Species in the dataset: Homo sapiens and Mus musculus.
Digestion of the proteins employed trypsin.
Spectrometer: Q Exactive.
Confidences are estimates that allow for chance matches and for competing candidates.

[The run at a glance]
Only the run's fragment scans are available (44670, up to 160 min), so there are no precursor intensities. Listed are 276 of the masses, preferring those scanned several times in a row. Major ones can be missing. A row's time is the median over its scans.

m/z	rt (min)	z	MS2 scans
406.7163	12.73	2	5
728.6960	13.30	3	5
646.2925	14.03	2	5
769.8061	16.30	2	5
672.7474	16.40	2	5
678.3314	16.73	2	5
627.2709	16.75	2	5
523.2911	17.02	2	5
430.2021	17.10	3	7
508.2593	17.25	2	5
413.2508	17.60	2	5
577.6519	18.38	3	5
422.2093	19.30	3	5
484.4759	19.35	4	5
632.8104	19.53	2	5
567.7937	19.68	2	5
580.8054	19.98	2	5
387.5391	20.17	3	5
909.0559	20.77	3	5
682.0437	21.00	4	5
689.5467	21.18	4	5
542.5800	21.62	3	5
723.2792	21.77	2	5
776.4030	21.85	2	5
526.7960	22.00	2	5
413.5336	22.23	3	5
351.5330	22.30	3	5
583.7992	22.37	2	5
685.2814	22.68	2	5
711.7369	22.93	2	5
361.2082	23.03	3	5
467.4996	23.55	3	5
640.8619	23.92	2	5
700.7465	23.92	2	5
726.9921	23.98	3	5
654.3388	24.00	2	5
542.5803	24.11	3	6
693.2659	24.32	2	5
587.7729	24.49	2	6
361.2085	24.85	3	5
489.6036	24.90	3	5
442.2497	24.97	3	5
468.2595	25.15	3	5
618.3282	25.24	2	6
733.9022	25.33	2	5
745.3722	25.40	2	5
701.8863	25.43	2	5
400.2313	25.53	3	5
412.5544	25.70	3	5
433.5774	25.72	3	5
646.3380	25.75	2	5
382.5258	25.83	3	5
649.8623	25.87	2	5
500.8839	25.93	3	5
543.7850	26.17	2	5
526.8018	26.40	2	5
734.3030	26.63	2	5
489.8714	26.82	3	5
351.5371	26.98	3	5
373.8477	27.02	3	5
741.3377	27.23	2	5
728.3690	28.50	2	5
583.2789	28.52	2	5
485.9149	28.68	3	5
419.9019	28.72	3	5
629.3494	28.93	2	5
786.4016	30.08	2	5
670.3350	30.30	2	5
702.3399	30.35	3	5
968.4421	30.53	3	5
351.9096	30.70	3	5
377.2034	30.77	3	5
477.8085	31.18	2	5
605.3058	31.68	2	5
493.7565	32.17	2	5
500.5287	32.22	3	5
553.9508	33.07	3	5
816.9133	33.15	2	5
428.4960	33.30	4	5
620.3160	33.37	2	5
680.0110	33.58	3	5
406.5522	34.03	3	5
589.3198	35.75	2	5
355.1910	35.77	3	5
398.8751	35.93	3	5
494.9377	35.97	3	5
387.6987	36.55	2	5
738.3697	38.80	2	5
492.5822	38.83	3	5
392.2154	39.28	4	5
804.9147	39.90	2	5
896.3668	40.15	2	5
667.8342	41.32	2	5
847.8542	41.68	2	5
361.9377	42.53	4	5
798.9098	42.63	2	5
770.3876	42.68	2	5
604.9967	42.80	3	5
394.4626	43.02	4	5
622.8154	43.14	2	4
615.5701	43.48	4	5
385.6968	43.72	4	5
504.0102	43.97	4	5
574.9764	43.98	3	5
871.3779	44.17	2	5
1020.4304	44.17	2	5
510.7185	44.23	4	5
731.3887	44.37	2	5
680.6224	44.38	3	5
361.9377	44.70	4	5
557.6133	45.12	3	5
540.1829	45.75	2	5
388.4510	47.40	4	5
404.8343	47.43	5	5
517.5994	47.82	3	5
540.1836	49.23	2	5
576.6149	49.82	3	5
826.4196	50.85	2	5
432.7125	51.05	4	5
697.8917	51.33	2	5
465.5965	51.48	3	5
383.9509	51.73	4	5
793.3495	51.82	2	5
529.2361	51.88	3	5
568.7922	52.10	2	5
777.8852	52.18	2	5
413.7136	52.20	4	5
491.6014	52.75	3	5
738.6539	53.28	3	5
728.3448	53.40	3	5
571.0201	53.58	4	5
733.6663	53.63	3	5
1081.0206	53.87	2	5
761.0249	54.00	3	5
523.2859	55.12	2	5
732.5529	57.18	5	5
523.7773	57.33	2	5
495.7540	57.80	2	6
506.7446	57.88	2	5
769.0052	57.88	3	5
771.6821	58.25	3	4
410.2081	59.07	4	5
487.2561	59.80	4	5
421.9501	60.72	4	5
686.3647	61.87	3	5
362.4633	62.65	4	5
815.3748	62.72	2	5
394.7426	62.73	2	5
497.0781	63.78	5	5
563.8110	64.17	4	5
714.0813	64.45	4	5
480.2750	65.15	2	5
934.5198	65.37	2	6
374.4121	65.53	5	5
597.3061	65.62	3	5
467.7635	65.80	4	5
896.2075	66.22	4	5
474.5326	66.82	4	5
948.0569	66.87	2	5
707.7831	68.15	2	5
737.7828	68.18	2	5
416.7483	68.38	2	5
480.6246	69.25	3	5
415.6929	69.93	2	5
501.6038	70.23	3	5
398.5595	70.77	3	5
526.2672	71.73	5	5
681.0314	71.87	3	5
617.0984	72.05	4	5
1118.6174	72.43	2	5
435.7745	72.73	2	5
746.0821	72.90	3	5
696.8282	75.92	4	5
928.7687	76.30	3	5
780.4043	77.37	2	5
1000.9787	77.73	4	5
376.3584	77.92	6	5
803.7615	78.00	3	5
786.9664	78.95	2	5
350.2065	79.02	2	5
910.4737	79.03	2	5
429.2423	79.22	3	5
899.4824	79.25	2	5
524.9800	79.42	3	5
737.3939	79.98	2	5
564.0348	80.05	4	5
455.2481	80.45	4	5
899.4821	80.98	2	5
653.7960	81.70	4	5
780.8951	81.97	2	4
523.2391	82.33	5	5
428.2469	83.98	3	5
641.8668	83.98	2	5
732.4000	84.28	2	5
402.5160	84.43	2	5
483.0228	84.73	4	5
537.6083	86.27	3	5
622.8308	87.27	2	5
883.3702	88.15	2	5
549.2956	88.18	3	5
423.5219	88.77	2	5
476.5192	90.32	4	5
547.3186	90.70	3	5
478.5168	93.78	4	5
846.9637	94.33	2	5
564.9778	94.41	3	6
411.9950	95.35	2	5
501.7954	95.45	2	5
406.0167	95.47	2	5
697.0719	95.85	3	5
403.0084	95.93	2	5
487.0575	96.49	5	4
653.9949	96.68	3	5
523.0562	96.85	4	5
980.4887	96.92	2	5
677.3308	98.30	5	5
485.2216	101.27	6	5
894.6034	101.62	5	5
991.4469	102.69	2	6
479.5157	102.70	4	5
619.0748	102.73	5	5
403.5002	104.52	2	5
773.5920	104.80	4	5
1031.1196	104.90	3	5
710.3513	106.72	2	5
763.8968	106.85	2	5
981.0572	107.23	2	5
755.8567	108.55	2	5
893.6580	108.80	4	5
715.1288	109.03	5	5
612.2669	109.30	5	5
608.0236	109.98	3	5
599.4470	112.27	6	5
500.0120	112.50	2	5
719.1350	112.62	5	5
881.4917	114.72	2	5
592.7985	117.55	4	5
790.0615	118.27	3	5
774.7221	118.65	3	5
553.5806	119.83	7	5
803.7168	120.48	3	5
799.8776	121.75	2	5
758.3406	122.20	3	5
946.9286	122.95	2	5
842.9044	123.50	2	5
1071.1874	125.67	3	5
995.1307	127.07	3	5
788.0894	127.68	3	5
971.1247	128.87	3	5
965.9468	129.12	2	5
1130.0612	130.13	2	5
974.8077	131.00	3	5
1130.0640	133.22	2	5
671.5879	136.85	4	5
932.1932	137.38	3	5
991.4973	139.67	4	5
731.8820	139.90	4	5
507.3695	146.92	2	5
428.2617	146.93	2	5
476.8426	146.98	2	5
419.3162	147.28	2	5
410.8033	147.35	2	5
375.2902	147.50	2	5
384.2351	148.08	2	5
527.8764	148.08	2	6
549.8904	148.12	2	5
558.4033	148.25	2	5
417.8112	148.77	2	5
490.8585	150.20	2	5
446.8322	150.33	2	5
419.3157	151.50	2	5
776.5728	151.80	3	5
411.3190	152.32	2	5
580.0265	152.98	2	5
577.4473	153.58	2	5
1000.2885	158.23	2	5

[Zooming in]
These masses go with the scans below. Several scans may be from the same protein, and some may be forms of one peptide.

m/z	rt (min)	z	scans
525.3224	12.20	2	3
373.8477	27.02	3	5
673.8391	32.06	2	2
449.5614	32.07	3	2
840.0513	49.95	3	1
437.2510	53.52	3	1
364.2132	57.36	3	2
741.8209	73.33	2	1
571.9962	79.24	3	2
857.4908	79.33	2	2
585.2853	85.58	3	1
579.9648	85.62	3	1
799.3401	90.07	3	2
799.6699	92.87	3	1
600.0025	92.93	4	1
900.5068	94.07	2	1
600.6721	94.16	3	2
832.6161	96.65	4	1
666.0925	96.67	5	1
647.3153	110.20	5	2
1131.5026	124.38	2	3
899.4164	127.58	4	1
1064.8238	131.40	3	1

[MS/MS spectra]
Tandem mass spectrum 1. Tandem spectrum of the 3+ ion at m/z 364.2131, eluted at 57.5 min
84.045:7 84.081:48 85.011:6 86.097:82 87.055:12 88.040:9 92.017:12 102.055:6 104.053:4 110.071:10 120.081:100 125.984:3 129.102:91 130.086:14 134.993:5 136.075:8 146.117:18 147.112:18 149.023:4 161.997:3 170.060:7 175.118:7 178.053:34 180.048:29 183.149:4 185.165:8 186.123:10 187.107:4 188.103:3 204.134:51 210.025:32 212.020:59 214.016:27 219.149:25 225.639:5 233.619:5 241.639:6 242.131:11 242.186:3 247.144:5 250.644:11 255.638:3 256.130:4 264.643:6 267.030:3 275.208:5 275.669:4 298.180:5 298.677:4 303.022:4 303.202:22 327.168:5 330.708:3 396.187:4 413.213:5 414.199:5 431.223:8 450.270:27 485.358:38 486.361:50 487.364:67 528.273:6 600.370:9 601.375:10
Peptide candidates:
#1 NTKSPLFVGK (firm)
Assigned peaks:
84.045 7 none
84.081 48 immonium K-NH3
85.011 6 none
86.097 82 immonium L/I
87.055 12 a1
88.040 9 none
92.017 12 none
102.055 6 none
104.053 4 none
110.071 10 none
120.081 100 immonium F
125.984 3 none
129.102 91 y1-H2O
130.086 14 y1-NH3
134.993 5 none
136.075 8 none
146.117 18 none
147.112 18 y1
149.023 4 none
161.997 3 none
170.060 7 none
175.118 7 none
178.053 34 none
180.048 29 none
183.149 4 none
185.165 8 none
186.123 10 y2-H2O
187.107 4 y2-NH3
188.103 3 a2
204.134 51 y2
210.025 32 none
212.020 59 none
214.016 27 none
219.149 25 none
225.639 5 y4^2
233.619 5 none
241.639 6 none
242.131 11 none
242.186 3 none
247.144 5 none
250.644 11 none
255.638 3 b5-H2O^2
256.130 4 b5-NH3^2
264.643 6 b5^2
267.030 3 none
275.208 5 none
275.669 4 none
298.180 5 none
298.677 4 none
303.022 4 none
303.202 22 y3
327.168 5 b3-NH3
330.708 3 y6^2
396.187 4 none
413.213 5 b4-H2O
414.199 5 b4-NH3
431.223 8 b4
450.270 27 y4
485.358 38 none
486.361 50 none
487.364 67 none
528.273 6 b5
600.370 9 none
601.375 10 none

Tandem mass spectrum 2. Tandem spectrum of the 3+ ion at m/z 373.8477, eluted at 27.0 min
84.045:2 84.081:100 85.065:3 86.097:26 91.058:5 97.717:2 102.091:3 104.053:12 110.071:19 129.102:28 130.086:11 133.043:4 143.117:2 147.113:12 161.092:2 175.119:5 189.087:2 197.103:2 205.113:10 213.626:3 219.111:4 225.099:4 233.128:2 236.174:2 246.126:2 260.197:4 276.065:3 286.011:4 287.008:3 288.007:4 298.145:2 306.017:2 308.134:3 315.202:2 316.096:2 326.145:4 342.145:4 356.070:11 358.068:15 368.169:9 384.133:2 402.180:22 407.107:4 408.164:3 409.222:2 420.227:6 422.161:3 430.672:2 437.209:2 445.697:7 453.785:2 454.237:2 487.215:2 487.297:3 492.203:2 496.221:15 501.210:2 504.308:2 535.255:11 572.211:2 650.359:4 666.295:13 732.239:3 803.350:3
Peptide candidates:
#1 KTSHMDC(cam)IK (firm)
Assigned peaks:
84.045 2 none
84.081 100 immonium K-NH3
85.065 3 none
86.097 26 immonium L/I
91.058 5 none
97.717 2 none
102.091 3 none
104.053 12 immonium M
110.071 19 immonium H
129.102 28 y1-H2O
130.086 11 y1-NH3
133.043 4 immonium C(cam)
143.117 2 none
147.113 12 y1
161.092 2 int(TS-CO)
175.119 5 none
189.087 2 int(TS)
197.103 2 int(SH-CO)
205.113 10 none
213.626 3 none
219.111 4 b4-NH3^2
225.099 4 int(SH)
233.128 2 none
236.174 2 none
246.126 2 none
260.197 4 y2
276.065 3 int(DC(cam))
286.011 4 none
287.008 3 none
288.007 4 none
298.145 2 none
306.017 2 none
308.134 3 int(TSH-H2O)
315.202 2 none
316.096 2 none
326.145 4 int(TSH)
342.145 4 b6-NH3^2
356.070 11 none
358.068 15 none
368.169 9 p-NH3^3
384.133 2 int(HMD)
402.180 22 y6^2
407.107 4 int(MDC(cam))
408.164 3 none
409.222 2 none
420.227 6 y3
422.161 3 b7-NH3^2
430.672 2 b7^2
437.209 2 b4-NH3
445.697 7 y7^2
453.785 2 none
454.237 2 b4
487.215 2 b8^2
487.297 3 none
492.203 2 none
496.221 15 y8^2
501.210 2 none
504.308 2 none
535.255 11 y4
572.211 2 none
650.359 4 none
666.295 13 y5
732.239 3 none
803.350 3 y6

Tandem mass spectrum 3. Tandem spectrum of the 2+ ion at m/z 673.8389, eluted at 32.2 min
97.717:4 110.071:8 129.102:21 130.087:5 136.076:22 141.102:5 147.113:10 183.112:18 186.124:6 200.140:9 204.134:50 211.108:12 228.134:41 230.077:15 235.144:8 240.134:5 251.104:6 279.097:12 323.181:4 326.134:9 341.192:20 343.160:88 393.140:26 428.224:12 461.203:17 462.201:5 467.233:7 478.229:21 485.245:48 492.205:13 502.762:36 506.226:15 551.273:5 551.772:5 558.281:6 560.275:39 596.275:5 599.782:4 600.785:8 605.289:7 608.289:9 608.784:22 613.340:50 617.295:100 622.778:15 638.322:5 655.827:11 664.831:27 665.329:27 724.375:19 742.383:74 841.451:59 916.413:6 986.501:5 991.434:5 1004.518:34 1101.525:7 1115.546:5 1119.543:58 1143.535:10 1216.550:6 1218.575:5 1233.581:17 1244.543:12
Peptide candidates:
#1 INDYVEKGSHGK (firm)
Assigned peaks:
97.717 4 none
110.071 8 immonium H
129.102 21 y1-H2O
130.087 5 y1-NH3
136.076 22 immonium Y
141.102 5 none
147.113 10 y1
183.112 18 none
186.124 6 y2-H2O
200.140 9 a2
204.134 50 y2
211.108 12 b2-NH3
228.134 41 b2
230.077 15 int(ND)
235.144 8 none
240.134 5 none
251.104 6 int(DY-CO)
279.097 12 int(DY)
323.181 4 y3-H2O
326.134 9 b3-NH3
341.192 20 y3
343.160 88 b3
393.140 26 int(NDY)
428.224 12 y4
461.203 17 none
462.201 5 none
467.233 7 y5-H2O
478.229 21 a4
485.245 48 y5
492.205 13 int(NDYV)
502.762 36 y9^2
506.226 15 b4
551.273 5 y10-H2O^2
551.772 5 y10-H2O^2 iso1
558.281 6 none
560.275 39 y10^2
596.275 5 none
599.782 4 none
600.785 8 b11^2
605.289 7 b5
608.289 9 y11-H2O^2
608.784 22 y11-NH3^2
613.340 50 y6
617.295 100 y11^2
622.778 15 none
638.322 5 none
655.827 11 none
664.831 27 p-H2O^2
665.329 27 p-NH3^2
724.375 19 y7-H2O
742.383 74 y7
841.451 59 y8
916.413 6 none
986.501 5 y9-H2O
991.434 5 none
1004.518 34 y9
1101.525 7 y10-H2O
1115.546 5 a10
1119.543 58 y10
1143.535 10 b10
1216.550 6 y11-NH3
1218.575 5 none
1233.581 17 y11
1244.543 12 none

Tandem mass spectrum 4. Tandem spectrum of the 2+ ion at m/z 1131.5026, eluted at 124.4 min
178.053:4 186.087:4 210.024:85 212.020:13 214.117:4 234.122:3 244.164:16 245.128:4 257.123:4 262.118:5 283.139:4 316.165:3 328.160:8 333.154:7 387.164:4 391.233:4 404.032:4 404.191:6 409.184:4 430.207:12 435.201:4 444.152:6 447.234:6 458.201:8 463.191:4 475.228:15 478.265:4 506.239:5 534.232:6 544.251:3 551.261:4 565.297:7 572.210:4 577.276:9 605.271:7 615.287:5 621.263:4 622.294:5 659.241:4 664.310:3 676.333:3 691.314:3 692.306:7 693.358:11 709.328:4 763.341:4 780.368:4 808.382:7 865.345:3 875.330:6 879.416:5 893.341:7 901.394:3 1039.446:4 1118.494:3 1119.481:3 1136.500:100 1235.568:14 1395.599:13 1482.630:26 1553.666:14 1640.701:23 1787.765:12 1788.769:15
Peptide candidates:
#1 AAANFFSASC(cam)VPC(cam)ADQSSFPK (firm)
Assigned peaks:
178.053 4 none
186.087 4 int(AN)
210.024 85 none
212.020 13 none
214.117 4 b3
234.122 3 int(NF-CO)
244.164 16 y2
245.128 4 int(FP)
257.123 4 int(AAN)
262.118 5 int(NF)
283.139 4 none
316.165 3 none
328.160 8 b4
333.154 7 int(ANF)
387.164 4 none
391.233 4 y3
404.032 4 none
404.191 6 int(AANF)
409.184 4 int(NFF)
430.207 12 none
435.201 4 none
444.152 6 int(PC(cam)AD)
447.234 6 a5
458.201 8 b5-NH3
463.191 4 none
475.228 15 b5
478.265 4 y4
506.239 5 none
534.232 6 none
544.251 3 none
551.261 4 none
565.297 7 y5
572.210 4 int(PC(cam)ADQ)
577.276 9 none
605.271 7 b6-NH3
615.287 5 none
621.263 4 none
622.294 5 b6
659.241 4 int(PC(cam)ADQS)
664.310 3 none
676.333 3 y6-NH3
691.314 3 b7-H2O
692.306 7 b7-NH3
693.358 11 y6
709.328 4 b7
763.341 4 b8-NH3
780.368 4 b8
808.382 7 y7
865.345 3 none
875.330 6 none
879.416 5 y8
893.341 7 none
901.394 3 none
1039.446 4 y9
1118.494 3 y10-H2O
1119.481 3 y10-NH3
1136.500 100 y10
1235.568 14 y11
1395.599 13 y12
1482.630 26 y13
1553.666 14 y14
1640.701 23 y15
1787.765 12 y16
1788.769 15 y16 iso1

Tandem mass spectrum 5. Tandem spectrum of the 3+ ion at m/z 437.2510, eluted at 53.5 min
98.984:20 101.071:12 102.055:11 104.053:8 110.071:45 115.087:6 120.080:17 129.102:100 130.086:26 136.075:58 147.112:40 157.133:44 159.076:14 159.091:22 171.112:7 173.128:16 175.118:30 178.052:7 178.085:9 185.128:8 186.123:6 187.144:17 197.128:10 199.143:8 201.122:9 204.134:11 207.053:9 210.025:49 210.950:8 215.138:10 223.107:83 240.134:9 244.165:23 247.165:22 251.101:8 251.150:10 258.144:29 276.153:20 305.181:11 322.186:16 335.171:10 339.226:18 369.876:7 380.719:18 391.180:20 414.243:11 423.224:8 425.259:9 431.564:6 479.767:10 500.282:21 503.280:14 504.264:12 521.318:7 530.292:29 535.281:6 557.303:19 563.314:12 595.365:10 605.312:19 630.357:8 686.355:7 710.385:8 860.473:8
Peptide candidates:
#1 ALHKAALTIDEK (good)
Assigned peaks:
98.984 20 none
101.071 12 none
102.055 11 immonium E
104.053 8 none
110.071 45 immonium H
115.087 6 none
120.080 17 none
129.102 100 y1-H2O
130.086 26 y1-NH3
136.075 58 none
147.112 40 y1
157.133 44 a2
159.076 14 none
159.091 22 none
171.112 7 none
173.128 16 none
175.118 30 none
178.052 7 none
178.085 9 none
185.128 8 b2
186.123 6 none
187.144 17 none
197.128 10 none
199.143 8 none
201.122 9 none
204.134 11 none
207.053 9 none
210.025 49 none
210.950 8 none
215.138 10 none
223.107 83 none
240.134 9 none
244.165 23 none
247.165 22 none
251.101 8 none
251.150 10 none
258.144 29 y2-H2O
276.153 20 y2
305.181 11 none
322.186 16 b3
335.171 10 none
339.226 18 none
369.876 7 none
380.719 18 none
391.180 20 y3
414.243 11 none
423.224 8 none
425.259 9 none
431.564 6 none
479.767 10 none
500.282 21 none
503.280 14 none
504.264 12 y4
521.318 7 b5
530.292 29 none
535.281 6 none
557.303 19 none
563.314 12 y10^2
595.365 10 none
605.312 19 y5
630.357 8 none
686.355 7 none
710.385 8 none
860.473 8 y8

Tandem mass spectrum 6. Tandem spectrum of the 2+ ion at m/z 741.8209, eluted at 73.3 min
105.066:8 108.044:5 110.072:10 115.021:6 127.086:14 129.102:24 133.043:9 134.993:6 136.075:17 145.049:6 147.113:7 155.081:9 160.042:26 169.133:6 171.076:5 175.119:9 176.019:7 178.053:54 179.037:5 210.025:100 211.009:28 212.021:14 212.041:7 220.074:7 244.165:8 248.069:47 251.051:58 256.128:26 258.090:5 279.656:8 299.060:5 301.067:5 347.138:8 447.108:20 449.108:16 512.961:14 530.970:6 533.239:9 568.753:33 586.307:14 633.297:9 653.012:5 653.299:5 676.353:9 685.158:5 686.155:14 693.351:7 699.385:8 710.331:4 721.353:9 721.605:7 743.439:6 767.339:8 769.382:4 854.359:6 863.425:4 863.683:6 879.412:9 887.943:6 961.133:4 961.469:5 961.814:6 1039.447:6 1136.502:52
Against scan 4, this peptide measures about 779.36 Da lighter. Shared peaks include that scan's y2, y6, y8, y9 and y10.
Peptide candidates:
#1 SC(cam)VPC(cam)ADQSSFPK (firm)
Assigned peaks:
105.066 8 none
108.044 5 none
110.072 10 none
115.021 6 none
127.086 14 none
129.102 24 y1-H2O
133.043 9 immonium C(cam)
134.993 6 none
136.075 17 none
145.049 6 none
147.113 7 y1
155.081 9 none
160.042 26 none
169.133 6 none
171.076 5 none
175.119 9 none
176.019 7 none
178.053 54 none
179.037 5 none
210.025 100 none
211.009 28 none
212.021 14 none
212.041 7 none
220.074 7 a2
244.165 8 y2
248.069 47 b2
251.051 58 none
256.128 26 none
258.090 5 none
279.656 8 none
299.060 5 none
301.067 5 none
347.138 8 b3
447.108 20 none
449.108 16 none
512.961 14 none
530.970 6 none
533.239 9 none
568.753 33 y10^2
586.307 14 none
633.297 9 none
653.012 5 none
653.299 5 none
676.353 9 none
685.158 5 none
686.155 14 none
693.351 7 y6
699.385 8 none
710.331 4 none
721.353 9 none
721.605 7 none
743.439 6 none
767.339 8 none
769.382 4 none
854.359 6 none
863.425 4 none
863.683 6 none
879.412 9 y8
887.943 6 none
961.133 4 none
961.469 5 none
961.814 6 none
1039.447 6 y9
1136.502 52 y10

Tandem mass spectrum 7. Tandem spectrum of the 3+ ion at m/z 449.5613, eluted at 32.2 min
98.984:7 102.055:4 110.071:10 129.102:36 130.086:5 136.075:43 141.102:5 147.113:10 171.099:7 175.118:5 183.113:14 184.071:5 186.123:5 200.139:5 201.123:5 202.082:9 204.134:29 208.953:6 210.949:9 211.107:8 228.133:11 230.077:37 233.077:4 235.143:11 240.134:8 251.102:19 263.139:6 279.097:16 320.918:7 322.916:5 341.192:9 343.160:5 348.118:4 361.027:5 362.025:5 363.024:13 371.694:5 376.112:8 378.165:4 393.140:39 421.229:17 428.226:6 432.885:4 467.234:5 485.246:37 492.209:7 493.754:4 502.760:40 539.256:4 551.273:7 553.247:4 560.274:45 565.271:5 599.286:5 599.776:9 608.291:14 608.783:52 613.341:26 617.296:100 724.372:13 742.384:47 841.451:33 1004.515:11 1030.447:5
The same neutral mass as scan 3, at another charge and at about the same time. Recurring here: scan 3's y5, y6, y7, y8, y9, y9^2, y10^2 and y11^2.
Peptide candidates:
#1 INDYVEKGSHGK (firm)
Assigned peaks:
98.984 7 none
102.055 4 immonium E
110.071 10 immonium H
129.102 36 y1-H2O
130.086 5 y1-NH3
136.075 43 immonium Y
141.102 5 none
147.113 10 y1
171.099 7 y3^2
175.118 5 none
183.113 14 none
184.071 5 none
186.123 5 y2-H2O
200.139 5 a2
201.123 5 none
202.082 9 int(ND-CO)
204.134 29 y2
208.953 6 none
210.949 9 none
211.107 8 b2-NH3
228.133 11 b2
230.077 37 int(ND)
233.077 4 none
235.143 11 int(YV-CO)
240.134 8 none
251.102 19 int(DY-CO)
263.139 6 int(YV)
279.097 16 int(DY)
320.918 7 none
322.916 5 none
341.192 9 y3
343.160 5 b3
348.118 4 none
361.027 5 none
362.025 5 none
363.024 13 none
371.694 5 y7^2
376.112 8 none
378.165 4 int(DYV)
393.140 39 int(NDY)
421.229 17 y8^2
428.226 6 y4
432.885 4 none
467.234 5 y5-H2O
485.246 37 y5
492.209 7 int(NDYV)
493.754 4 y9-H2O^2
502.760 40 y9^2
539.256 4 none
551.273 7 y10-H2O^2
553.247 4 none
560.274 45 y10^2
565.271 5 none
599.286 5 none
599.776 9 none
608.291 14 y11-H2O^2
608.783 52 y11-NH3^2
613.341 26 y6
617.296 100 y11^2
724.372 13 y7-H2O
742.384 47 y7
841.451 33 y8
1004.515 11 y9
1030.447 5 none

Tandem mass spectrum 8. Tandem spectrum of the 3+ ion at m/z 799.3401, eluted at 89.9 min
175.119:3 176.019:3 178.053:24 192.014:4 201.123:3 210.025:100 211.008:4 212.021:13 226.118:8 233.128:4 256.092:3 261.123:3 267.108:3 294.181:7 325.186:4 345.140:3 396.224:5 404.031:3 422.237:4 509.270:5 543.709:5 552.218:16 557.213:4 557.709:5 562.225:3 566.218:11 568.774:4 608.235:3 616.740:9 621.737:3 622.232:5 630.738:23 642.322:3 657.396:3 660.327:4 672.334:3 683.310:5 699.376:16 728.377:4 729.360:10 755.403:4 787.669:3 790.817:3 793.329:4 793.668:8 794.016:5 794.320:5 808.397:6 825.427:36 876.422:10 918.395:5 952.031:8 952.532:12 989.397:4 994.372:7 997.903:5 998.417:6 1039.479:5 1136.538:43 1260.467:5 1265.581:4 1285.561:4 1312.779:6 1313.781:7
Peptide candidates:
#1 GTDKC(cam)AC(cam)SNHEPYFGYSGAFK (firm)
Assigned peaks:
175.119 3 none
176.019 3 none
178.053 24 none
192.014 4 none
201.123 3 none
210.025 100 none
211.008 4 none
212.021 13 none
226.118 8 none
233.128 4 none
256.092 3 b3-H2O
261.123 3 none
267.108 3 none
294.181 7 y2
325.186 4 none
345.140 3 none
396.224 5 none
404.031 3 none
422.237 4 y4
509.270 5 y5
543.709 5 none
552.218 16 none
557.213 4 b10-H2O^2
557.709 5 b10-NH3^2
562.225 3 b5
566.218 11 b10^2
568.774 4 y10^2
608.235 3 none
616.740 9 none
621.737 3 b11-H2O^2
622.232 5 b11-NH3^2
630.738 23 b11^2
642.322 3 none
657.396 3 none
660.327 4 none
672.334 3 y6
683.310 5 none
699.376 16 none
728.377 4 none
729.360 10 y7
755.403 4 none
787.669 3 none
790.817 3 none
793.329 4 p-H2O^3
793.668 8 p-NH3^3
794.016 5 none
794.320 5 none
808.397 6 none
825.427 36 none
876.422 10 y8
918.395 5 none
952.031 8 none
952.532 12 none
989.397 4 y17-NH3^2
994.372 7 b9
997.903 5 y17^2
998.417 6 none
1039.479 5 y9
1136.538 43 y10
1260.467 5 b11
1265.581 4 y11
1285.561 4 none
1312.779 6 none
1313.781 7 none

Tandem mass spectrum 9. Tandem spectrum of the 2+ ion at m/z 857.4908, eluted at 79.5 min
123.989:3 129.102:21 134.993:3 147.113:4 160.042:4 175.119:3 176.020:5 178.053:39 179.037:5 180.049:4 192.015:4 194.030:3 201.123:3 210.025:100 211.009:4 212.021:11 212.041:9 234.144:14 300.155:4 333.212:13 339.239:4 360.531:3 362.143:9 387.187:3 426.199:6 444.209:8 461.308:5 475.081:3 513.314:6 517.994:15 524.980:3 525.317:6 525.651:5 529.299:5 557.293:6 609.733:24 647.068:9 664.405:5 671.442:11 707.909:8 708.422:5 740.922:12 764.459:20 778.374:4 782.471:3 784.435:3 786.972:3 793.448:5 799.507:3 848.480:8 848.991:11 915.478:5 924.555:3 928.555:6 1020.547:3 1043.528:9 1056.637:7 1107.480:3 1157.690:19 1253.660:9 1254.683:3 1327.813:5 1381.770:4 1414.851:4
Peptide candidates:
#1 ADLSGITKEQPLKVSK (firm)
Assigned peaks:
123.989 3 none
129.102 21 y1-H2O
134.993 3 none
147.113 4 y1
160.042 4 none
175.119 3 none
176.020 5 none
178.053 39 none
179.037 5 none
180.049 4 none
192.015 4 none
194.030 3 none
201.123 3 none
210.025 100 none
211.009 4 none
212.021 11 none
212.041 9 none
234.144 14 y2
300.155 4 b3
333.212 13 y3
339.239 4 int(PLK)
360.531 3 none
362.143 9 none
387.187 3 b4
426.199 6 b5-H2O
444.209 8 b5
461.308 5 y4
475.081 3 none
513.314 6 none
517.994 15 none
524.980 3 none
525.317 6 none
525.651 5 none
529.299 5 a6
557.293 6 b6
609.733 24 none
647.068 9 none
664.405 5 y12^2
671.442 11 y6
707.909 8 y13^2
708.422 5 none
740.922 12 b14^2
764.459 20 y14^2
778.374 4 none
782.471 3 y7-NH3
784.435 3 b15^2
786.972 3 none
793.448 5 none
799.507 3 y7
848.480 8 p-H2O^2
848.991 11 p-NH3^2
915.478 5 b9
924.555 3 none
928.555 6 y8
1020.547 3 none
1043.528 9 b10
1056.637 7 y9
1107.480 3 none
1157.690 19 y10
1253.660 9 b12
1254.683 3 none
1327.813 5 y12
1381.770 4 b13
1414.851 4 none

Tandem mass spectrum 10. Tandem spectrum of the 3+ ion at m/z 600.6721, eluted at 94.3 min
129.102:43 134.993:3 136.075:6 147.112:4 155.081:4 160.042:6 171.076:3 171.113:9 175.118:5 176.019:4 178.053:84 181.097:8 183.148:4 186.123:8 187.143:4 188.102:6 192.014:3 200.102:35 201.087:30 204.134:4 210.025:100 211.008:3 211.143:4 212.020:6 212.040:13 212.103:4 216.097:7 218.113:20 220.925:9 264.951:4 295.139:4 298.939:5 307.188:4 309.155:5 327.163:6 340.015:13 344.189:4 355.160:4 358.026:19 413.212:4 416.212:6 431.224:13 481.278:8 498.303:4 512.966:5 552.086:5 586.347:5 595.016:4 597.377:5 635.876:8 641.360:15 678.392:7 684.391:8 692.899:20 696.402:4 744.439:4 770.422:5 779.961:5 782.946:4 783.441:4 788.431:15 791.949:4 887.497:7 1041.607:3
Peptide candidates:
#1 NTKSPLFVGKVVNPTQA (firm)
Assigned peaks:
129.102 43 none
134.993 3 none
136.075 6 none
147.112 4 none
155.081 4 none
160.042 6 none
171.076 3 none
171.113 9 none
175.118 5 none
176.019 4 none
178.053 84 none
181.097 8 none
183.148 4 none
186.123 8 none
187.143 4 none
188.102 6 a2
192.014 3 none
200.102 35 y2-H2O
201.087 30 y2-NH3
204.134 4 none
210.025 100 none
211.008 3 none
211.143 4 none
212.020 6 none
212.040 13 none
212.103 4 none
216.097 7 b2
218.113 20 y2
220.925 9 none
264.951 4 none
295.139 4 none
298.939 5 none
307.188 4 none
309.155 5 none
327.163 6 b3-NH3
340.015 13 none
344.189 4 b3
355.160 4 none
358.026 19 none
413.212 4 b4-H2O
416.212 6 y4
431.224 13 b4
481.278 8 none
498.303 4 none
512.966 5 none
552.086 5 none
586.347 5 b11^2
595.016 4 none
597.377 5 none
635.876 8 b12^2
641.360 15 b6
678.392 7 none
684.391 8 b13-NH3^2
692.899 20 b13^2
696.402 4 none
744.439 4 none
770.422 5 b7-H2O
779.961 5 none
782.946 4 b15-H2O^2
783.441 4 b15-NH3^2
788.431 15 b7
791.949 4 b15^2
887.497 7 b8
1041.607 3 none

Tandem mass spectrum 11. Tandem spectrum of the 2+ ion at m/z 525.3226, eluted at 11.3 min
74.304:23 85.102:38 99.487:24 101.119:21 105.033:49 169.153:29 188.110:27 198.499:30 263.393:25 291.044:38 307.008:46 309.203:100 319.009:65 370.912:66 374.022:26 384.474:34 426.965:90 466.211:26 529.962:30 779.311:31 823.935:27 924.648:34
Peptide candidates: unknown

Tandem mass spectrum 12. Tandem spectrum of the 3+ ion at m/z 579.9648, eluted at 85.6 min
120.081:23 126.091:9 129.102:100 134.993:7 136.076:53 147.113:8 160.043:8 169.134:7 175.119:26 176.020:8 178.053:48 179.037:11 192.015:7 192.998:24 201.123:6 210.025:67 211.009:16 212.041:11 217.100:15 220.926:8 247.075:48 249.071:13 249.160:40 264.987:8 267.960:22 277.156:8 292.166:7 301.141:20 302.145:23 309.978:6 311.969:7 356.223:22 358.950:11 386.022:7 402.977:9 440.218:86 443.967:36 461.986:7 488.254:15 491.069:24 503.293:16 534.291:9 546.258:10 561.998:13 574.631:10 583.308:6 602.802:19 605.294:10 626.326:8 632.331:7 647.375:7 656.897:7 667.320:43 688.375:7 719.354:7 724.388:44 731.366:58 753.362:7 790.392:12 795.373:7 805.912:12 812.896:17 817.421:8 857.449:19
Peptide candidates:
#1 LYKELPDPQESIQR, carrying a sodium ion in place of a proton (+21.982 Da) at an undetermined site (good)
Assigned peaks:
120.081 23 none
126.091 9 none
129.102 100 none
134.993 7 none
136.076 53 immonium Y
147.113 8 none
160.043 8 none
169.134 7 none
175.119 26 y1
176.020 8 none
178.053 48 none
179.037 11 none
192.015 7 none
192.998 24 none
201.123 6 none
210.025 67 none
211.009 16 none
212.041 11 none
217.100 15 none
220.926 8 none
247.075 48 none
249.071 13 none
249.160 40 a2
264.987 8 none
267.960 22 none
277.156 8 b2
292.166 7 none
301.141 20 none
302.145 23 none
309.978 6 none
311.969 7 none
356.223 22 none
358.950 11 none
386.022 7 none
402.977 9 none
440.218 86 none
443.967 36 none
461.986 7 none
488.254 15 none
491.069 24 none
503.293 16 y4
534.291 9 b4
546.258 10 y9^2
561.998 13 none
574.631 10 none
583.308 6 none
602.802 19 y10^2
605.294 10 none
626.326 8 none
632.331 7 y5
647.375 7 b5
656.897 7 none
667.320 43 y11^2
688.375 7 none
719.354 7 none
724.388 44 none
731.366 58 y12^2
753.362 7 none
790.392 12 none
795.373 7 none
805.912 12 none
812.896 17 y13^2
817.421 8 none
857.449 19 y7

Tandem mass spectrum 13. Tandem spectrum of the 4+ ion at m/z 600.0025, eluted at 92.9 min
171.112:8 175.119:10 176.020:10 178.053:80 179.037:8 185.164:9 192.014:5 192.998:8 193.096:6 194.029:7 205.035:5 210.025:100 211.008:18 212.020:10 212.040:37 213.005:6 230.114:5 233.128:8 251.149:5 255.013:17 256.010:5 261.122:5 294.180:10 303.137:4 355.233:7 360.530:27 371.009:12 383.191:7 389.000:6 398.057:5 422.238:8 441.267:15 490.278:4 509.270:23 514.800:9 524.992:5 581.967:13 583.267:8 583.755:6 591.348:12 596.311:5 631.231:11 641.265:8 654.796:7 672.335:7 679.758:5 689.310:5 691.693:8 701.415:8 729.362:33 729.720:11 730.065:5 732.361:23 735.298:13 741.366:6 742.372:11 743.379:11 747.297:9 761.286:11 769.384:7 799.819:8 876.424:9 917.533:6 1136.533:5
Against scan 8, this peptide measures about 0.98 Da heavier. Recurring here: that scan's y2, y4, y5, y6, y7, y8 and y10. Shifted by that mass, divided by the ion's charge: that scan's b11^2 to 631.231.
Peptide candidates:
#1 GTDKC(cam)AC(cam)SN(deam)HEPYFGYSGAFK (fair)
Assigned peaks:
171.112 8 none
175.119 10 none
176.020 10 none
178.053 80 none
179.037 8 none
185.164 9 none
192.014 5 none
192.998 8 none
193.096 6 none
194.029 7 none
205.035 5 none
210.025 100 none
211.008 18 none
212.020 10 none
212.040 37 none
213.005 6 none
230.114 5 none
233.128 8 none
251.149 5 none
255.013 17 none
256.010 5 none
261.122 5 none
294.180 10 y2
303.137 4 none
355.233 7 none
360.530 27 none
371.009 12 none
383.191 7 none
389.000 6 none
398.057 5 none
422.238 8 y4
441.267 15 none
490.278 4 none
509.270 23 y5
514.800 9 none
524.992 5 none
581.967 13 none
583.267 8 none
583.755 6 none
591.348 12 none
596.311 5 none
631.231 11 b11^2
641.265 8 none
654.796 7 none
672.335 7 y6
679.758 5 b12^2
689.310 5 none
691.693 8 none
701.415 8 none
729.362 33 y7
729.720 11 none
730.065 5 none
732.361 23 none
735.298 13 none
741.366 6 none
742.372 11 none
743.379 11 none
747.297 9 none
761.286 11 b13^2
769.384 7 none
799.819 8 none
876.424 9 y8
917.533 6 none
1136.533 5 y10

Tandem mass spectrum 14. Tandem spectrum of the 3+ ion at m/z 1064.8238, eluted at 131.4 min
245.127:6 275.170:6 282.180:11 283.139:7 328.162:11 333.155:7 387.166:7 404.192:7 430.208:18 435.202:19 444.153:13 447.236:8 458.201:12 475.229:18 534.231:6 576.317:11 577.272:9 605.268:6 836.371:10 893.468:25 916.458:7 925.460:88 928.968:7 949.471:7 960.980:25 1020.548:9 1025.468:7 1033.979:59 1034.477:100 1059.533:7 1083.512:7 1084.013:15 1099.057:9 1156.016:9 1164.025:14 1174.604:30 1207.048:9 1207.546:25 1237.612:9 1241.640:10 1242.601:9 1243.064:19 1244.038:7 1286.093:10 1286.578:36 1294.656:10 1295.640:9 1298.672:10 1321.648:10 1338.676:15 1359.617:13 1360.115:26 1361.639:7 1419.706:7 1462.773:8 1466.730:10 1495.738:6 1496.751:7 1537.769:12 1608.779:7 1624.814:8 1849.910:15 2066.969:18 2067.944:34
Relative to scan 4, this peptide measures about 930.46 Da heavier. Shared peaks include scan 4's b4 and b5. Moved by the same mass: that scan's y2 to 1174.604 (y10 here), y5 to 1495.738 (y13 here), y10 to 2066.969 (y18 here).
Peptide candidates:
#1 AAANFFSASC(cam)VPC(cam)ADQSSFPKLC(cam)QLC(cam)AGK (good)
Assigned peaks:
245.127 6 none
275.170 6 y3
282.180 11 none
283.139 7 none
328.162 11 b4
333.155 7 int(ANF)
387.166 7 none
404.192 7 int(AANF)
430.208 18 none
435.202 19 y4
444.153 13 int(PC(cam)AD)
447.236 8 a5
458.201 12 b5-NH3
475.229 18 b5
534.231 6 none
576.317 11 none
577.272 9 none
605.268 6 b6-NH3
836.371 10 y7
893.468 25 none
916.458 7 none
925.460 88 none
928.968 7 none
949.471 7 y8
960.980 25 none
1020.548 9 none
1025.468 7 y18-NH3^2
1033.979 59 y18^2
1034.477 100 y18^2 iso1
1059.533 7 none
1083.512 7 y19^2
1084.013 15 y19^2 iso1
1099.057 9 none
1156.016 9 none
1164.025 14 none
1174.604 30 y10
1207.048 9 y21^2
1207.546 25 y21^2 iso1
1237.612 9 none
1241.640 10 none
1242.601 9 none
1243.064 19 none
1244.038 7 none
1286.093 10 y23^2
1286.578 36 none
1294.656 10 none
1295.640 9 none
1298.672 10 none
1321.648 10 none
1338.676 15 none
1359.617 13 y24^2
1360.115 26 y24^2 iso1
1361.639 7 none
1419.706 7 none
1462.773 8 none
1466.730 10 none
1495.738 6 y13
1496.751 7 y13 iso1
1537.769 12 none
1608.779 7 none
1624.814 8 none
1849.910 15 none
2066.969 18 y18
2067.944 34 none

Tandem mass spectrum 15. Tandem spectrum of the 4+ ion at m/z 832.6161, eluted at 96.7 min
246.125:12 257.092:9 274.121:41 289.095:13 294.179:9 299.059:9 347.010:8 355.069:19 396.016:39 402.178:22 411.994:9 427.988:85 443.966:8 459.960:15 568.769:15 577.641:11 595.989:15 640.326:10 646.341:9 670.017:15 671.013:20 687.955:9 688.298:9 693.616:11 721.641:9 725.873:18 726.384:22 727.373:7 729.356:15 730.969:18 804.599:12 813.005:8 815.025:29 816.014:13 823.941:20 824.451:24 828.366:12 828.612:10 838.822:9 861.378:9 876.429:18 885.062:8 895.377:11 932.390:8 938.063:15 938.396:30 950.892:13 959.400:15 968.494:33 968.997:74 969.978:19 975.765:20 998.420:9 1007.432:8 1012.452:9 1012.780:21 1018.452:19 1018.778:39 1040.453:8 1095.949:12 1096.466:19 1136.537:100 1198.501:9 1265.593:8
Peptide candidates:
#1 LC(cam)QLC(cam)AGKGTDKC(cam)AC(cam)SNHEPYFGYSGAFK isolated at M+1 (good)
Assigned peaks:
246.125 12 a2
257.092 9 none
274.121 41 b2
289.095 13 int(C(cam)AG)
294.179 9 y2
299.059 9 none
347.010 8 none
355.069 19 none
396.016 39 none
402.178 22 b3
411.994 9 none
427.988 85 none
443.966 8 none
459.960 15 none
568.769 15 y10^2
577.641 11 none
595.989 15 none
640.326 10 none
646.341 9 none
670.017 15 none
671.013 20 none
687.955 9 b18^3
688.298 9 none
693.616 11 none
721.641 9 none
725.873 18 none
726.384 22 none
727.373 7 none
729.356 15 y7
730.969 18 b19^3
804.599 12 none
813.005 8 none
815.025 29 none
816.014 13 none
823.941 20 none
824.451 24 none
828.366 12 none
828.612 10 none
838.822 9 none
861.378 9 none
876.429 18 y8
885.062 8 none
895.377 11 none
932.390 8 none
938.063 15 y25^3
938.396 30 y25^3 iso1
950.892 13 none
959.400 15 none
968.494 33 none
968.997 74 none
969.978 19 none
975.765 20 y26^3
998.420 9 none
1007.432 8 none
1012.452 9 none
1012.780 21 none
1018.452 19 y27^3
1018.778 39 y27^3 iso1
1040.453 8 none
1095.949 12 b19^2
1096.466 19 none
1136.537 100 y10
1198.501 9 y21^2
1265.593 8 y11

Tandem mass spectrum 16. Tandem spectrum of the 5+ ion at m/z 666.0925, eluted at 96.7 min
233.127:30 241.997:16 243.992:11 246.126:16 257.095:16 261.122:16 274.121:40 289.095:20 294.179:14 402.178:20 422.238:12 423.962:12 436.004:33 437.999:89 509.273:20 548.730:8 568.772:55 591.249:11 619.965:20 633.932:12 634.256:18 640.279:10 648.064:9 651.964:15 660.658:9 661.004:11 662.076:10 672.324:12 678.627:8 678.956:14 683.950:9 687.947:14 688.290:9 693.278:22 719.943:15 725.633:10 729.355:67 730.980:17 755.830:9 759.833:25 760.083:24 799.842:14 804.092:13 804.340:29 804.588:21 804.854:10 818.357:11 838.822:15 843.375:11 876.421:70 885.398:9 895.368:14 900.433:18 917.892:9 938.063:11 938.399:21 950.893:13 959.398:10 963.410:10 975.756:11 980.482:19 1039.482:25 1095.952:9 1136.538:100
Relative to scan 8, this peptide measures about 930.43 Da heavier. The peaks in common include that scan's y4, y5, y6, y7, y8, y9, y10 and y10^2. Moved by the same mass, divided by the ion's charge: that scan's b11^2 to 1095.952 (b19^2 here).
Peptide candidates:
#1 LC(cam)QLC(cam)AGKGTDKC(cam)AC(cam)SNHEPYFGYSGAFK (good)
Assigned peaks:
233.127 30 none
241.997 16 none
243.992 11 none
246.126 16 a2
257.095 16 none
261.122 16 none
274.121 40 b2
289.095 20 int(C(cam)AG)
294.179 14 y2
402.178 20 b3
422.238 12 y4
423.962 12 none
436.004 33 none
437.999 89 none
509.273 20 y5
548.730 8 none
568.772 55 y10^2
591.249 11 none
619.965 20 none
633.932 12 none
634.256 18 none
640.279 10 none
648.064 9 none
651.964 15 none
660.658 9 none
661.004 11 none
662.076 10 none
672.324 12 y6
678.627 8 none
678.956 14 none
683.950 9 none
687.947 14 none
688.290 9 none
693.278 22 none
719.943 15 none
725.633 10 none
729.355 67 y7
730.980 17 b19^3
755.830 9 none
759.833 25 none
760.083 24 none
799.842 14 none
804.092 13 none
804.340 29 none
804.588 21 none
804.854 10 none
818.357 11 none
838.822 15 none
843.375 11 none
876.421 70 y8
885.398 9 none
895.368 14 none
900.433 18 none
917.892 9 y16^2
938.063 11 y25^3
938.399 21 y25^3 iso1
950.893 13 none
959.398 10 none
963.410 10 none
975.756 11 y26^3
980.482 19 none
1039.482 25 y9
1095.952 9 b19^2
1136.538 100 y10

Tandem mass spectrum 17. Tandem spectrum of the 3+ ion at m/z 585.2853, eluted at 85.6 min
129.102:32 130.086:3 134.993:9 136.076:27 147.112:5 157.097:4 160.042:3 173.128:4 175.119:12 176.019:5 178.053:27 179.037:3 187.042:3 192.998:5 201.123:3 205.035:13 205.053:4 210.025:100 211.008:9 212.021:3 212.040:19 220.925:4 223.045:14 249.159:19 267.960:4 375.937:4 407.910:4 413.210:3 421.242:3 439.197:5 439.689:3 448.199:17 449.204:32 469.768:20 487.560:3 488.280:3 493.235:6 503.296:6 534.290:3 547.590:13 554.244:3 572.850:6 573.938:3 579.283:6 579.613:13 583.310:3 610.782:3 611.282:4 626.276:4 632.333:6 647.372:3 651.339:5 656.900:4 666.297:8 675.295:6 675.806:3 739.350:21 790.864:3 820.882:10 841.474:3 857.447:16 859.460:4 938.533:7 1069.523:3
Against scan 12, this peptide measures about 15.96 Da heavier. Shared peaks include scan 12's b4, b5, y1, y4, y5 and y7. Moved by the same mass, divided by the ion's charge: that scan's y9^2 to 554.244, y10^2 to 610.782, y11^2 to 675.295, y12^2 to 739.350, y13^2 to 820.882.
Peptide candidates:
#1 LYKELPDPQESIQR plus a calcium ion in place of two protons (+37.947 Da), site not determined (good)
Assigned peaks:
129.102 32 none
130.086 3 none
134.993 9 none
136.076 27 immonium Y
147.112 5 none
157.097 4 none
160.042 3 none
173.128 4 none
175.119 12 y1
176.019 5 none
178.053 27 none
179.037 3 none
187.042 3 none
192.998 5 none
201.123 3 none
205.035 13 none
205.053 4 none
210.025 100 none
211.008 9 none
212.021 3 none
212.040 19 none
220.925 4 none
223.045 14 none
249.159 19 a2
267.960 4 none
375.937 4 none
407.910 4 none
413.210 3 none
421.242 3 none
439.197 5 none
439.689 3 none
448.199 17 none
449.204 32 b7^2
469.768 20 none
487.560 3 none
488.280 3 none
493.235 6 y12^3
503.296 6 y4
534.290 3 b4
547.590 13 y13^3
554.244 3 y9^2
572.850 6 none
573.938 3 none
579.283 6 p-H2O^3
579.613 13 p-NH3^3
583.310 3 none
610.782 3 y10^2
611.282 4 y10^2 iso1
626.276 4 b10^2
632.333 6 y5
647.372 3 b5
651.339 5 none
656.900 4 none
666.297 8 y11-H2O^2
675.295 6 y11^2
675.806 3 none
739.350 21 y12^2
790.864 3 none
820.882 10 y13^2
841.474 3 none
857.447 16 y7
859.460 4 none
938.533 7 none
1069.523 3 none

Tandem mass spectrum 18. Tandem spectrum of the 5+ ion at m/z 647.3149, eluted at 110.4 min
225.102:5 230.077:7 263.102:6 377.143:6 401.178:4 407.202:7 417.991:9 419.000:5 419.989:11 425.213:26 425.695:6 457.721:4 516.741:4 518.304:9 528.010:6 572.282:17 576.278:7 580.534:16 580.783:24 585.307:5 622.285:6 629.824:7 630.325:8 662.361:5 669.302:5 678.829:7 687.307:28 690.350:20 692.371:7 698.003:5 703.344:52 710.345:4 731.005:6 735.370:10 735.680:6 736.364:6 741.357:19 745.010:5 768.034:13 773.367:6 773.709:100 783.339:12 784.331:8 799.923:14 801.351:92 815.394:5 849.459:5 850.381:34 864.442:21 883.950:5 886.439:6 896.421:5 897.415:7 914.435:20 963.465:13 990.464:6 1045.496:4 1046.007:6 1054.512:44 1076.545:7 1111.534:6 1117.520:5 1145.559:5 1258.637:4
Peptide candidates:
#1 HSTVFDNLPNPEDRKNYELLC(cam)GDNTRK (firm)
Assigned peaks:
225.102 5 none
230.077 7 int(DN)
263.102 6 int(FD)
377.143 6 int(FDN)
401.178 4 b7^2
407.202 7 b4-H2O
417.991 9 none
419.000 5 none
419.989 11 none
425.213 26 b4
425.695 6 y7^2
457.721 4 b8^2
516.741 4 none
518.304 9 y4
528.010 6 none
572.282 17 b5
576.278 7 none
580.534 16 none
580.783 24 none
585.307 5 none
622.285 6 none
629.824 7 none
630.325 8 none
662.361 5 none
669.302 5 b6-H2O
678.829 7 none
687.307 28 b6
690.350 20 y6
692.371 7 none
698.003 5 none
703.344 52 y17^3
710.345 4 none
731.005 6 none
735.370 10 none
735.680 6 none
736.364 6 none
741.357 19 y18^3
745.010 5 none
768.034 13 none
773.367 6 none
773.709 100 y19^3
783.339 12 b7-H2O
784.331 8 b7-NH3
799.923 14 none
801.351 92 b7
815.394 5 none
849.459 5 none
850.381 34 y7
864.442 21 none
883.950 5 y14^2
886.439 6 a8
896.421 5 b8-H2O
897.415 7 b8-NH3
914.435 20 b8
963.465 13 y8
990.464 6 none
1045.496 4 none
1046.007 6 y17-NH3^2
1054.512 44 y17^2
1076.545 7 y9
1111.534 6 y18^2
1117.520 5 none
1145.559 5 none
1258.637 4 none

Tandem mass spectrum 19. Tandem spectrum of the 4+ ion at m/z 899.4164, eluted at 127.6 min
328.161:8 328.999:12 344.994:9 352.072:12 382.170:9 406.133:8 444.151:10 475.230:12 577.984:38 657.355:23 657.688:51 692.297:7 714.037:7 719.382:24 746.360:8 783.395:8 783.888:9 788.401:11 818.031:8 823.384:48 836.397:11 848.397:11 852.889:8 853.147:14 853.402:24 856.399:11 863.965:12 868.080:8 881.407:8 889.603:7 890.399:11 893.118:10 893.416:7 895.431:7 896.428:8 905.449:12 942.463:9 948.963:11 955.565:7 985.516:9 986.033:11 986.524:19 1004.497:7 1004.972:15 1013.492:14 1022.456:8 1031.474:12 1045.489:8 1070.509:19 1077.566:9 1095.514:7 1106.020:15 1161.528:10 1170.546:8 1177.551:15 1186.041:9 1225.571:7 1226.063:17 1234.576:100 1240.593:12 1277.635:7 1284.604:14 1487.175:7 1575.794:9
Peptide candidates:
#1 AAANFFSASC(cam)VPC(cam)ADQSSFPKLC(cam)QLC(cam)AGKGTDK isolated at M+1 (good)
Assigned peaks:
328.161 8 b4
328.999 12 none
344.994 9 none
352.072 12 none
382.170 9 none
406.133 8 none
444.151 10 int(PC(cam)AD)
475.230 12 b5
577.984 38 none
657.355 23 none
657.688 51 none
692.297 7 b7-NH3
714.037 7 none
719.382 24 none
746.360 8 none
783.395 8 none
783.888 9 none
788.401 11 y14^2
818.031 8 none
823.384 48 y22^3
836.397 11 y8
848.397 11 none
852.889 8 none
853.147 14 none
853.402 24 none
856.399 11 y23^3
863.965 12 none
868.080 8 none
881.407 8 y32^4
889.603 7 none
890.399 11 none
893.118 10 none
893.416 7 none
895.431 7 none
896.428 8 none
905.449 12 y16^2
942.463 9 none
948.963 11 y17^2
955.565 7 none
985.516 9 none
986.033 11 none
986.524 19 none
1004.497 7 y18-NH3^2
1004.972 15 none
1013.492 14 none
1022.456 8 none
1031.474 12 none
1045.489 8 none
1070.509 19 y19^2
1077.566 9 none
1095.514 7 none
1106.020 15 y20^2
1161.528 10 none
1170.546 8 none
1177.551 15 none
1186.041 9 y21^2
1225.571 7 y22-H2O^2
1226.063 17 y22-NH3^2
1234.576 100 y22^2
1240.593 12 none
1277.635 7 none
1284.604 14 none
1487.175 7 none
1575.794 9 y14

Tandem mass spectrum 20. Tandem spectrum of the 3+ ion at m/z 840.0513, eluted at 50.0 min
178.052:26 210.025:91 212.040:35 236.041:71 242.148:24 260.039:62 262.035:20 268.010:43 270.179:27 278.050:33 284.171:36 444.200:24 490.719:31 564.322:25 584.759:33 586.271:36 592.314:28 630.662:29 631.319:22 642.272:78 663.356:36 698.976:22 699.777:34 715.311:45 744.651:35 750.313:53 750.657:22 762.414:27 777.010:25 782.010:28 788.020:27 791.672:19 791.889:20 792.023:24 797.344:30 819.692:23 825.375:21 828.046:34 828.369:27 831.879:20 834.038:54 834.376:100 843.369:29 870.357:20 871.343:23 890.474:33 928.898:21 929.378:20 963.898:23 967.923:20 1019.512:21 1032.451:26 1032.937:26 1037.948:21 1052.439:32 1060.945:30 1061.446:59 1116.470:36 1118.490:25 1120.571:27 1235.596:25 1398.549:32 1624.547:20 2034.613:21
Peptide candidates:
#1 GVLQGHAVQETDDTSHQEAAC(cam)HK (firm)
Assigned peaks:
178.052 26 none
210.025 91 none
212.040 35 none
236.041 71 none
242.148 24 int(LQ)
260.039 62 none
262.035 20 none
268.010 43 none
270.179 27 b3
278.050 33 none
284.171 36 y2
444.200 24 y3
490.719 31 y8^2
564.322 25 a6
584.759 33 y10^2
586.271 36 y5
592.314 28 b6
630.662 29 none
631.319 22 none
642.272 78 y11^2
663.356 36 b7
698.976 22 none
699.777 34 y12^2
715.311 45 y6
744.651 35 none
750.313 53 y13^2
750.657 22 none
762.414 27 b8
777.010 25 none
782.010 28 none
788.020 27 none
791.672 19 none
791.889 20 none
792.023 24 none
797.344 30 none
819.692 23 none
825.375 21 y7-H2O
828.046 34 none
828.369 27 none
831.879 20 none
834.038 54 p-H2O^3
834.376 100 p-NH3^3
843.369 29 y7
870.357 20 y15-NH3^2
871.343 23 none
890.474 33 b9
928.898 21 none
929.378 20 none
963.898 23 y17^2
967.923 20 none
1019.512 21 b10
1032.451 26 y18^2
1032.937 26 none
1037.948 21 b20^2
1052.439 32 y19-NH3^2
1060.945 30 y19^2
1061.446 59 y19^2 iso1
1116.470 36 y20-NH3^2
1118.490 25 none
1120.571 27 b11
1235.596 25 b12
1398.549 32 y12
1624.547 20 none
2034.613 21 none

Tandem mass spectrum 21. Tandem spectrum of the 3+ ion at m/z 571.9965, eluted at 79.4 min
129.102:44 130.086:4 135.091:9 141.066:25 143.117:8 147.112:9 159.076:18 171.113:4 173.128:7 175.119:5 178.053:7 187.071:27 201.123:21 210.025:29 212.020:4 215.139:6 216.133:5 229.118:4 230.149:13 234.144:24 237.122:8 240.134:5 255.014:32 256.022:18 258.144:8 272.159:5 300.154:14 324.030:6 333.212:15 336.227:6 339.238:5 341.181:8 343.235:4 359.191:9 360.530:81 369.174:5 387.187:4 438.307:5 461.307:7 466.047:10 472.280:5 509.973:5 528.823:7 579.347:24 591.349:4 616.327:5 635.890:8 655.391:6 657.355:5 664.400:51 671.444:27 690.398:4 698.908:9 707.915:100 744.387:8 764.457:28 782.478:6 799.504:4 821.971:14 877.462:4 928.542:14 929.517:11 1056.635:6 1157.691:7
The same neutral mass as scan 9, in a different charge state and at about the same time. Shared peaks include that scan's y6, y7, y8, y9, y10, y12^2, y13^2 and y14^2.
Peptide candidates:
#1 ADLSGITKEQPLKVSK (firm)
Assigned peaks:
129.102 44 y1-H2O
130.086 4 y1-NH3
135.091 9 none
141.066 25 none
143.117 8 int(GI-CO)
147.112 9 y1
159.076 18 a2
171.113 4 int(GI)
173.128 7 int(LS-CO)
175.119 5 none
178.053 7 none
187.071 27 b2
201.123 21 int(LS)
210.025 29 none
212.020 4 none
215.139 6 int(IT)
216.133 5 y2-H2O
229.118 4 int(DL)
230.149 13 int(TK)
234.144 24 y2
237.122 8 none
240.134 5 int(KE-H2O)
255.014 32 none
256.022 18 none
258.144 8 int(KE)
272.159 5 a3
300.154 14 b3
324.030 6 none
333.212 15 y3
336.227 6 y6^2
339.238 5 int(PLK)
341.181 8 none
343.235 4 int(ITK)
359.191 9 a4
360.530 81 none
369.174 5 b4-H2O
387.187 4 b4
438.307 5 int(PLKV)
461.307 7 y4
466.047 10 none
472.280 5 y13^3
509.973 5 y14^3
528.823 7 y9^2
579.347 24 y10^2
591.349 4 none
616.327 5 none
635.890 8 y11^2
655.391 6 y12-H2O^2
657.355 5 none
664.400 51 y12^2
671.444 27 y6
690.398 4 none
698.908 9 y13-H2O^2
707.915 100 y13^2
744.387 8 none
764.457 28 y14^2
782.478 6 y7-NH3
799.504 4 y7
821.971 14 y15^2
877.462 4 none
928.542 14 y8
929.517 11 none
1056.635 6 y9
1157.691 7 y10

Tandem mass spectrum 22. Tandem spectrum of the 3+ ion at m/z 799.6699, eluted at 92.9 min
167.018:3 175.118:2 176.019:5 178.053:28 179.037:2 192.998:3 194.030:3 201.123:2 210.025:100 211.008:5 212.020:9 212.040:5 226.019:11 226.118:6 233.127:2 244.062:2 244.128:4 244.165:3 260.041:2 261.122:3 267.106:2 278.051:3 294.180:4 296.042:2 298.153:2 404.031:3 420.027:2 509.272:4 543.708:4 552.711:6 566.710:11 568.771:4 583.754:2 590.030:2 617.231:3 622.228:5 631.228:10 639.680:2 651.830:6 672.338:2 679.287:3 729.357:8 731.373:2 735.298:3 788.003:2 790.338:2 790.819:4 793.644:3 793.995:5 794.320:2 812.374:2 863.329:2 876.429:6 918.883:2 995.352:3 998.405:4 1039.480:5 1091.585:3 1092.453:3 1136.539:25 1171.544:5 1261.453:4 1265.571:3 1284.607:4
Compared with scan 8, the neutral mass is about 0.99 Da heavier. Recurring here: that scan's y5, y6, y7, y8, y9, y10, y10^2 and y11. Moved by the same mass, divided by the ion's charge: that scan's b9 to 995.352, b10^2 to 566.710, b11 to 1261.453, b11^2 to 631.228, y17^2 to 998.405.
Peptide candidates:
#1 GTDKC(cam)AC(cam)SN(deam)HEPYFGYSGAFK (good)
Assigned peaks:
167.018 3 none
175.118 2 none
176.019 5 none
178.053 28 none
179.037 2 none
192.998 3 none
194.030 3 none
201.123 2 none
210.025 100 none
211.008 5 none
212.020 9 none
212.040 5 none
226.019 11 none
226.118 6 none
233.127 2 none
244.062 2 none
244.128 4 none
244.165 3 none
260.041 2 none
261.122 3 none
267.106 2 none
278.051 3 none
294.180 4 y2
296.042 2 none
298.153 2 none
404.031 3 none
420.027 2 none
509.272 4 y5
543.708 4 none
552.711 6 none
566.710 11 b10^2
568.771 4 y10^2
583.754 2 none
590.030 2 none
617.231 3 none
622.228 5 b11-H2O^2
631.228 10 b11^2
639.680 2 none
651.830 6 none
672.338 2 y6
679.287 3 none
729.357 8 y7
731.373 2 none
735.298 3 none
788.003 2 none
790.338 2 none
790.819 4 none
793.644 3 none
793.995 5 p-NH3^3
794.320 2 none
812.374 2 none
863.329 2 b15^2
876.429 6 y8
918.883 2 none
995.352 3 b9
998.405 4 y17^2
1039.480 5 y9
1091.585 3 none
1092.453 3 none
1136.539 25 y10
1171.544 5 none
1261.453 4 b11
1265.571 3 y11
1284.607 4 none

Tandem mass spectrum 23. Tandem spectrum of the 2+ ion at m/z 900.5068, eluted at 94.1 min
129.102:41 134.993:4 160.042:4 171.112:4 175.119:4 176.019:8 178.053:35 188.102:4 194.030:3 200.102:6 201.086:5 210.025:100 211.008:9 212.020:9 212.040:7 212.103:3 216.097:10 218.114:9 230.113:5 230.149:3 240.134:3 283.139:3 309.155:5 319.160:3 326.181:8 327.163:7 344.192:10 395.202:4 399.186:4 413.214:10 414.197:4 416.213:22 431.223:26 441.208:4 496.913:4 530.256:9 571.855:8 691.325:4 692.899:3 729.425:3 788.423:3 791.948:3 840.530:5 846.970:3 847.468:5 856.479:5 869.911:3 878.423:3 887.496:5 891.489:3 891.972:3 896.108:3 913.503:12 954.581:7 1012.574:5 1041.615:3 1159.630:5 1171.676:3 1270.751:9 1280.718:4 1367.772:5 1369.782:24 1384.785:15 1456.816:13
The same neutral mass as scan 10, at another charge and at about the same time. Recurring here: scan 10's b3, b4, b7, b8, b13^2, b15^2, y2 and y4.
Peptide candidates:
#1 NTKSPLFVGKVVNPTQA (firm)
Assigned peaks:
129.102 41 none
134.993 4 none
160.042 4 none
171.112 4 none
175.119 4 none
176.019 8 none
178.053 35 none
188.102 4 a2
194.030 3 none
200.102 6 y2-H2O
201.086 5 y2-NH3
210.025 100 none
211.008 9 none
212.020 9 none
212.040 7 none
212.103 3 int(NP)
216.097 10 b2
218.114 9 y2
230.113 5 int(TQ)
230.149 3 int(TK)
240.134 3 none
283.139 3 none
309.155 5 none
319.160 3 y3
326.181 8 b3-H2O
327.163 7 b3-NH3
344.192 10 b3
395.202 4 none
399.186 4 y4-NH3
413.214 10 b4-H2O
414.197 4 b4-NH3
416.213 22 y4
431.223 26 b4
441.208 4 int(NPTQ)
496.913 4 none
530.256 9 y5
571.855 8 none
691.325 4 none
692.899 3 b13^2
729.425 3 none
788.423 3 b7
791.948 3 b15^2
840.530 5 none
846.970 3 b16-H2O^2
847.468 5 b16-NH3^2
856.479 5 y8
869.911 3 none
878.423 3 none
887.496 5 b8
891.489 3 p-H2O^2
891.972 3 none
896.108 3 none
913.503 12 y9
954.581 7 none
1012.574 5 y10
1041.615 3 none
1159.630 5 y11
1171.676 3 b11
1270.751 9 b12
1280.718 4 none
1367.772 5 b13-NH3
1369.782 24 y13
1384.785 15 b13
1456.816 13 y14

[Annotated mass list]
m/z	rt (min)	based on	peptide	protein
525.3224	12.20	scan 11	unlabelled	-
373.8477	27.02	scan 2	KTSHMDC(cam)IK	TF of Bos taurus, a contaminant
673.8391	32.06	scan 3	INDYVEKGSHGK	SERPINA1 of Bos taurus, a contaminant
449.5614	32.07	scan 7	INDYVEKGSHGK	SERPINA1 of Bos taurus, a contaminant
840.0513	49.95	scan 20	GVLQGHAVQETDDTSHQEAAC(cam)HK	SERPINA1 of Bos taurus, a contaminant
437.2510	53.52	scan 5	ALHKAALTIDEK	SERPINA1 of Bos taurus, a contaminant
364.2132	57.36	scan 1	NTKSPLFVGK	SERPINA1 of Bos taurus, a contaminant
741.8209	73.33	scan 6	SC(cam)VPC(cam)ADQSSFPK	TF of Bos taurus, a contaminant
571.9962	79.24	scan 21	ADLSGITKEQPLKVSK	SERPINA1 of Bos taurus, a contaminant
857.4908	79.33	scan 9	ADLSGITKEQPLKVSK	SERPINA1 of Bos taurus, a contaminant
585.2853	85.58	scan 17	LYKELPDPQESIQR with a calcium ion in place of two protons (+37.947 Da); the site is not settled	TF of Bos taurus, a contaminant
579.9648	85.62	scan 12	LYKELPDPQESIQR with a sodium ion in place of a proton (+21.982 Da) (unlocalised)	TF of Bos taurus, a contaminant
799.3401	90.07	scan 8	GTDKC(cam)AC(cam)SNHEPYFGYSGAFK	TF of Bos taurus, a contaminant
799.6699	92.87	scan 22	GTDKC(cam)AC(cam)SN(deam)HEPYFGYSGAFK	TF of Bos taurus, a contaminant
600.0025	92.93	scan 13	GTDKC(cam)AC(cam)SN(deam)HEPYFGYSGAFK (uncertain)	TF of Bos taurus, a contaminant, if the peptide is right
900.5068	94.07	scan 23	NTKSPLFVGKVVNPTQA	SERPINA1 of Bos taurus, a contaminant
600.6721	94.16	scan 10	NTKSPLFVGKVVNPTQA	SERPINA1 of Bos taurus, a contaminant
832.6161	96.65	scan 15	LC(cam)QLC(cam)AGKGTDKC(cam)AC(cam)SNHEPYFGYSGAFK isolated at M+1	TF of Bos taurus, a contaminant
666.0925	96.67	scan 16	LC(cam)QLC(cam)AGKGTDKC(cam)AC(cam)SNHEPYFGYSGAFK	TF of Bos taurus, a contaminant
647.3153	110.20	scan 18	HSTVFDNLPNPEDRKNYELLC(cam)GDNTRK	TF of Bos taurus, a contaminant
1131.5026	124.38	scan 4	AAANFFSASC(cam)VPC(cam)ADQSSFPK	TF of Bos taurus, a contaminant
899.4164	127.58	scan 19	AAANFFSASC(cam)VPC(cam)ADQSSFPKLC(cam)QLC(cam)AGKGTDK isolated at M+1	TF of Bos taurus, a contaminant
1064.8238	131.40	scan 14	AAANFFSASC(cam)VPC(cam)ADQSSFPKLC(cam)QLC(cam)AGK	TF of Bos taurus, a contaminant

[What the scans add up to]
- Scans 1, 3, 5, 7, 9, 10, 20, 21 and 23: 6 peptides of Alpha-1-antiproteinase (SERPINA1, P34955, Bos taurus), a common contaminant. These scans cover residues 25-47, 179-190, 338-365 and 400-416 of its 416 residues.
- Scans 2, 4, 6, 8, 12, 14, 15, 16, 17, 18, 19 and 22: 9 peptides of Serotransferrin (TF, Q29443, Bos taurus), a common contaminant. These scans cover residues 60-68, 153-216 and 230-256 of its 704 residues. Scan 13 may belong here too.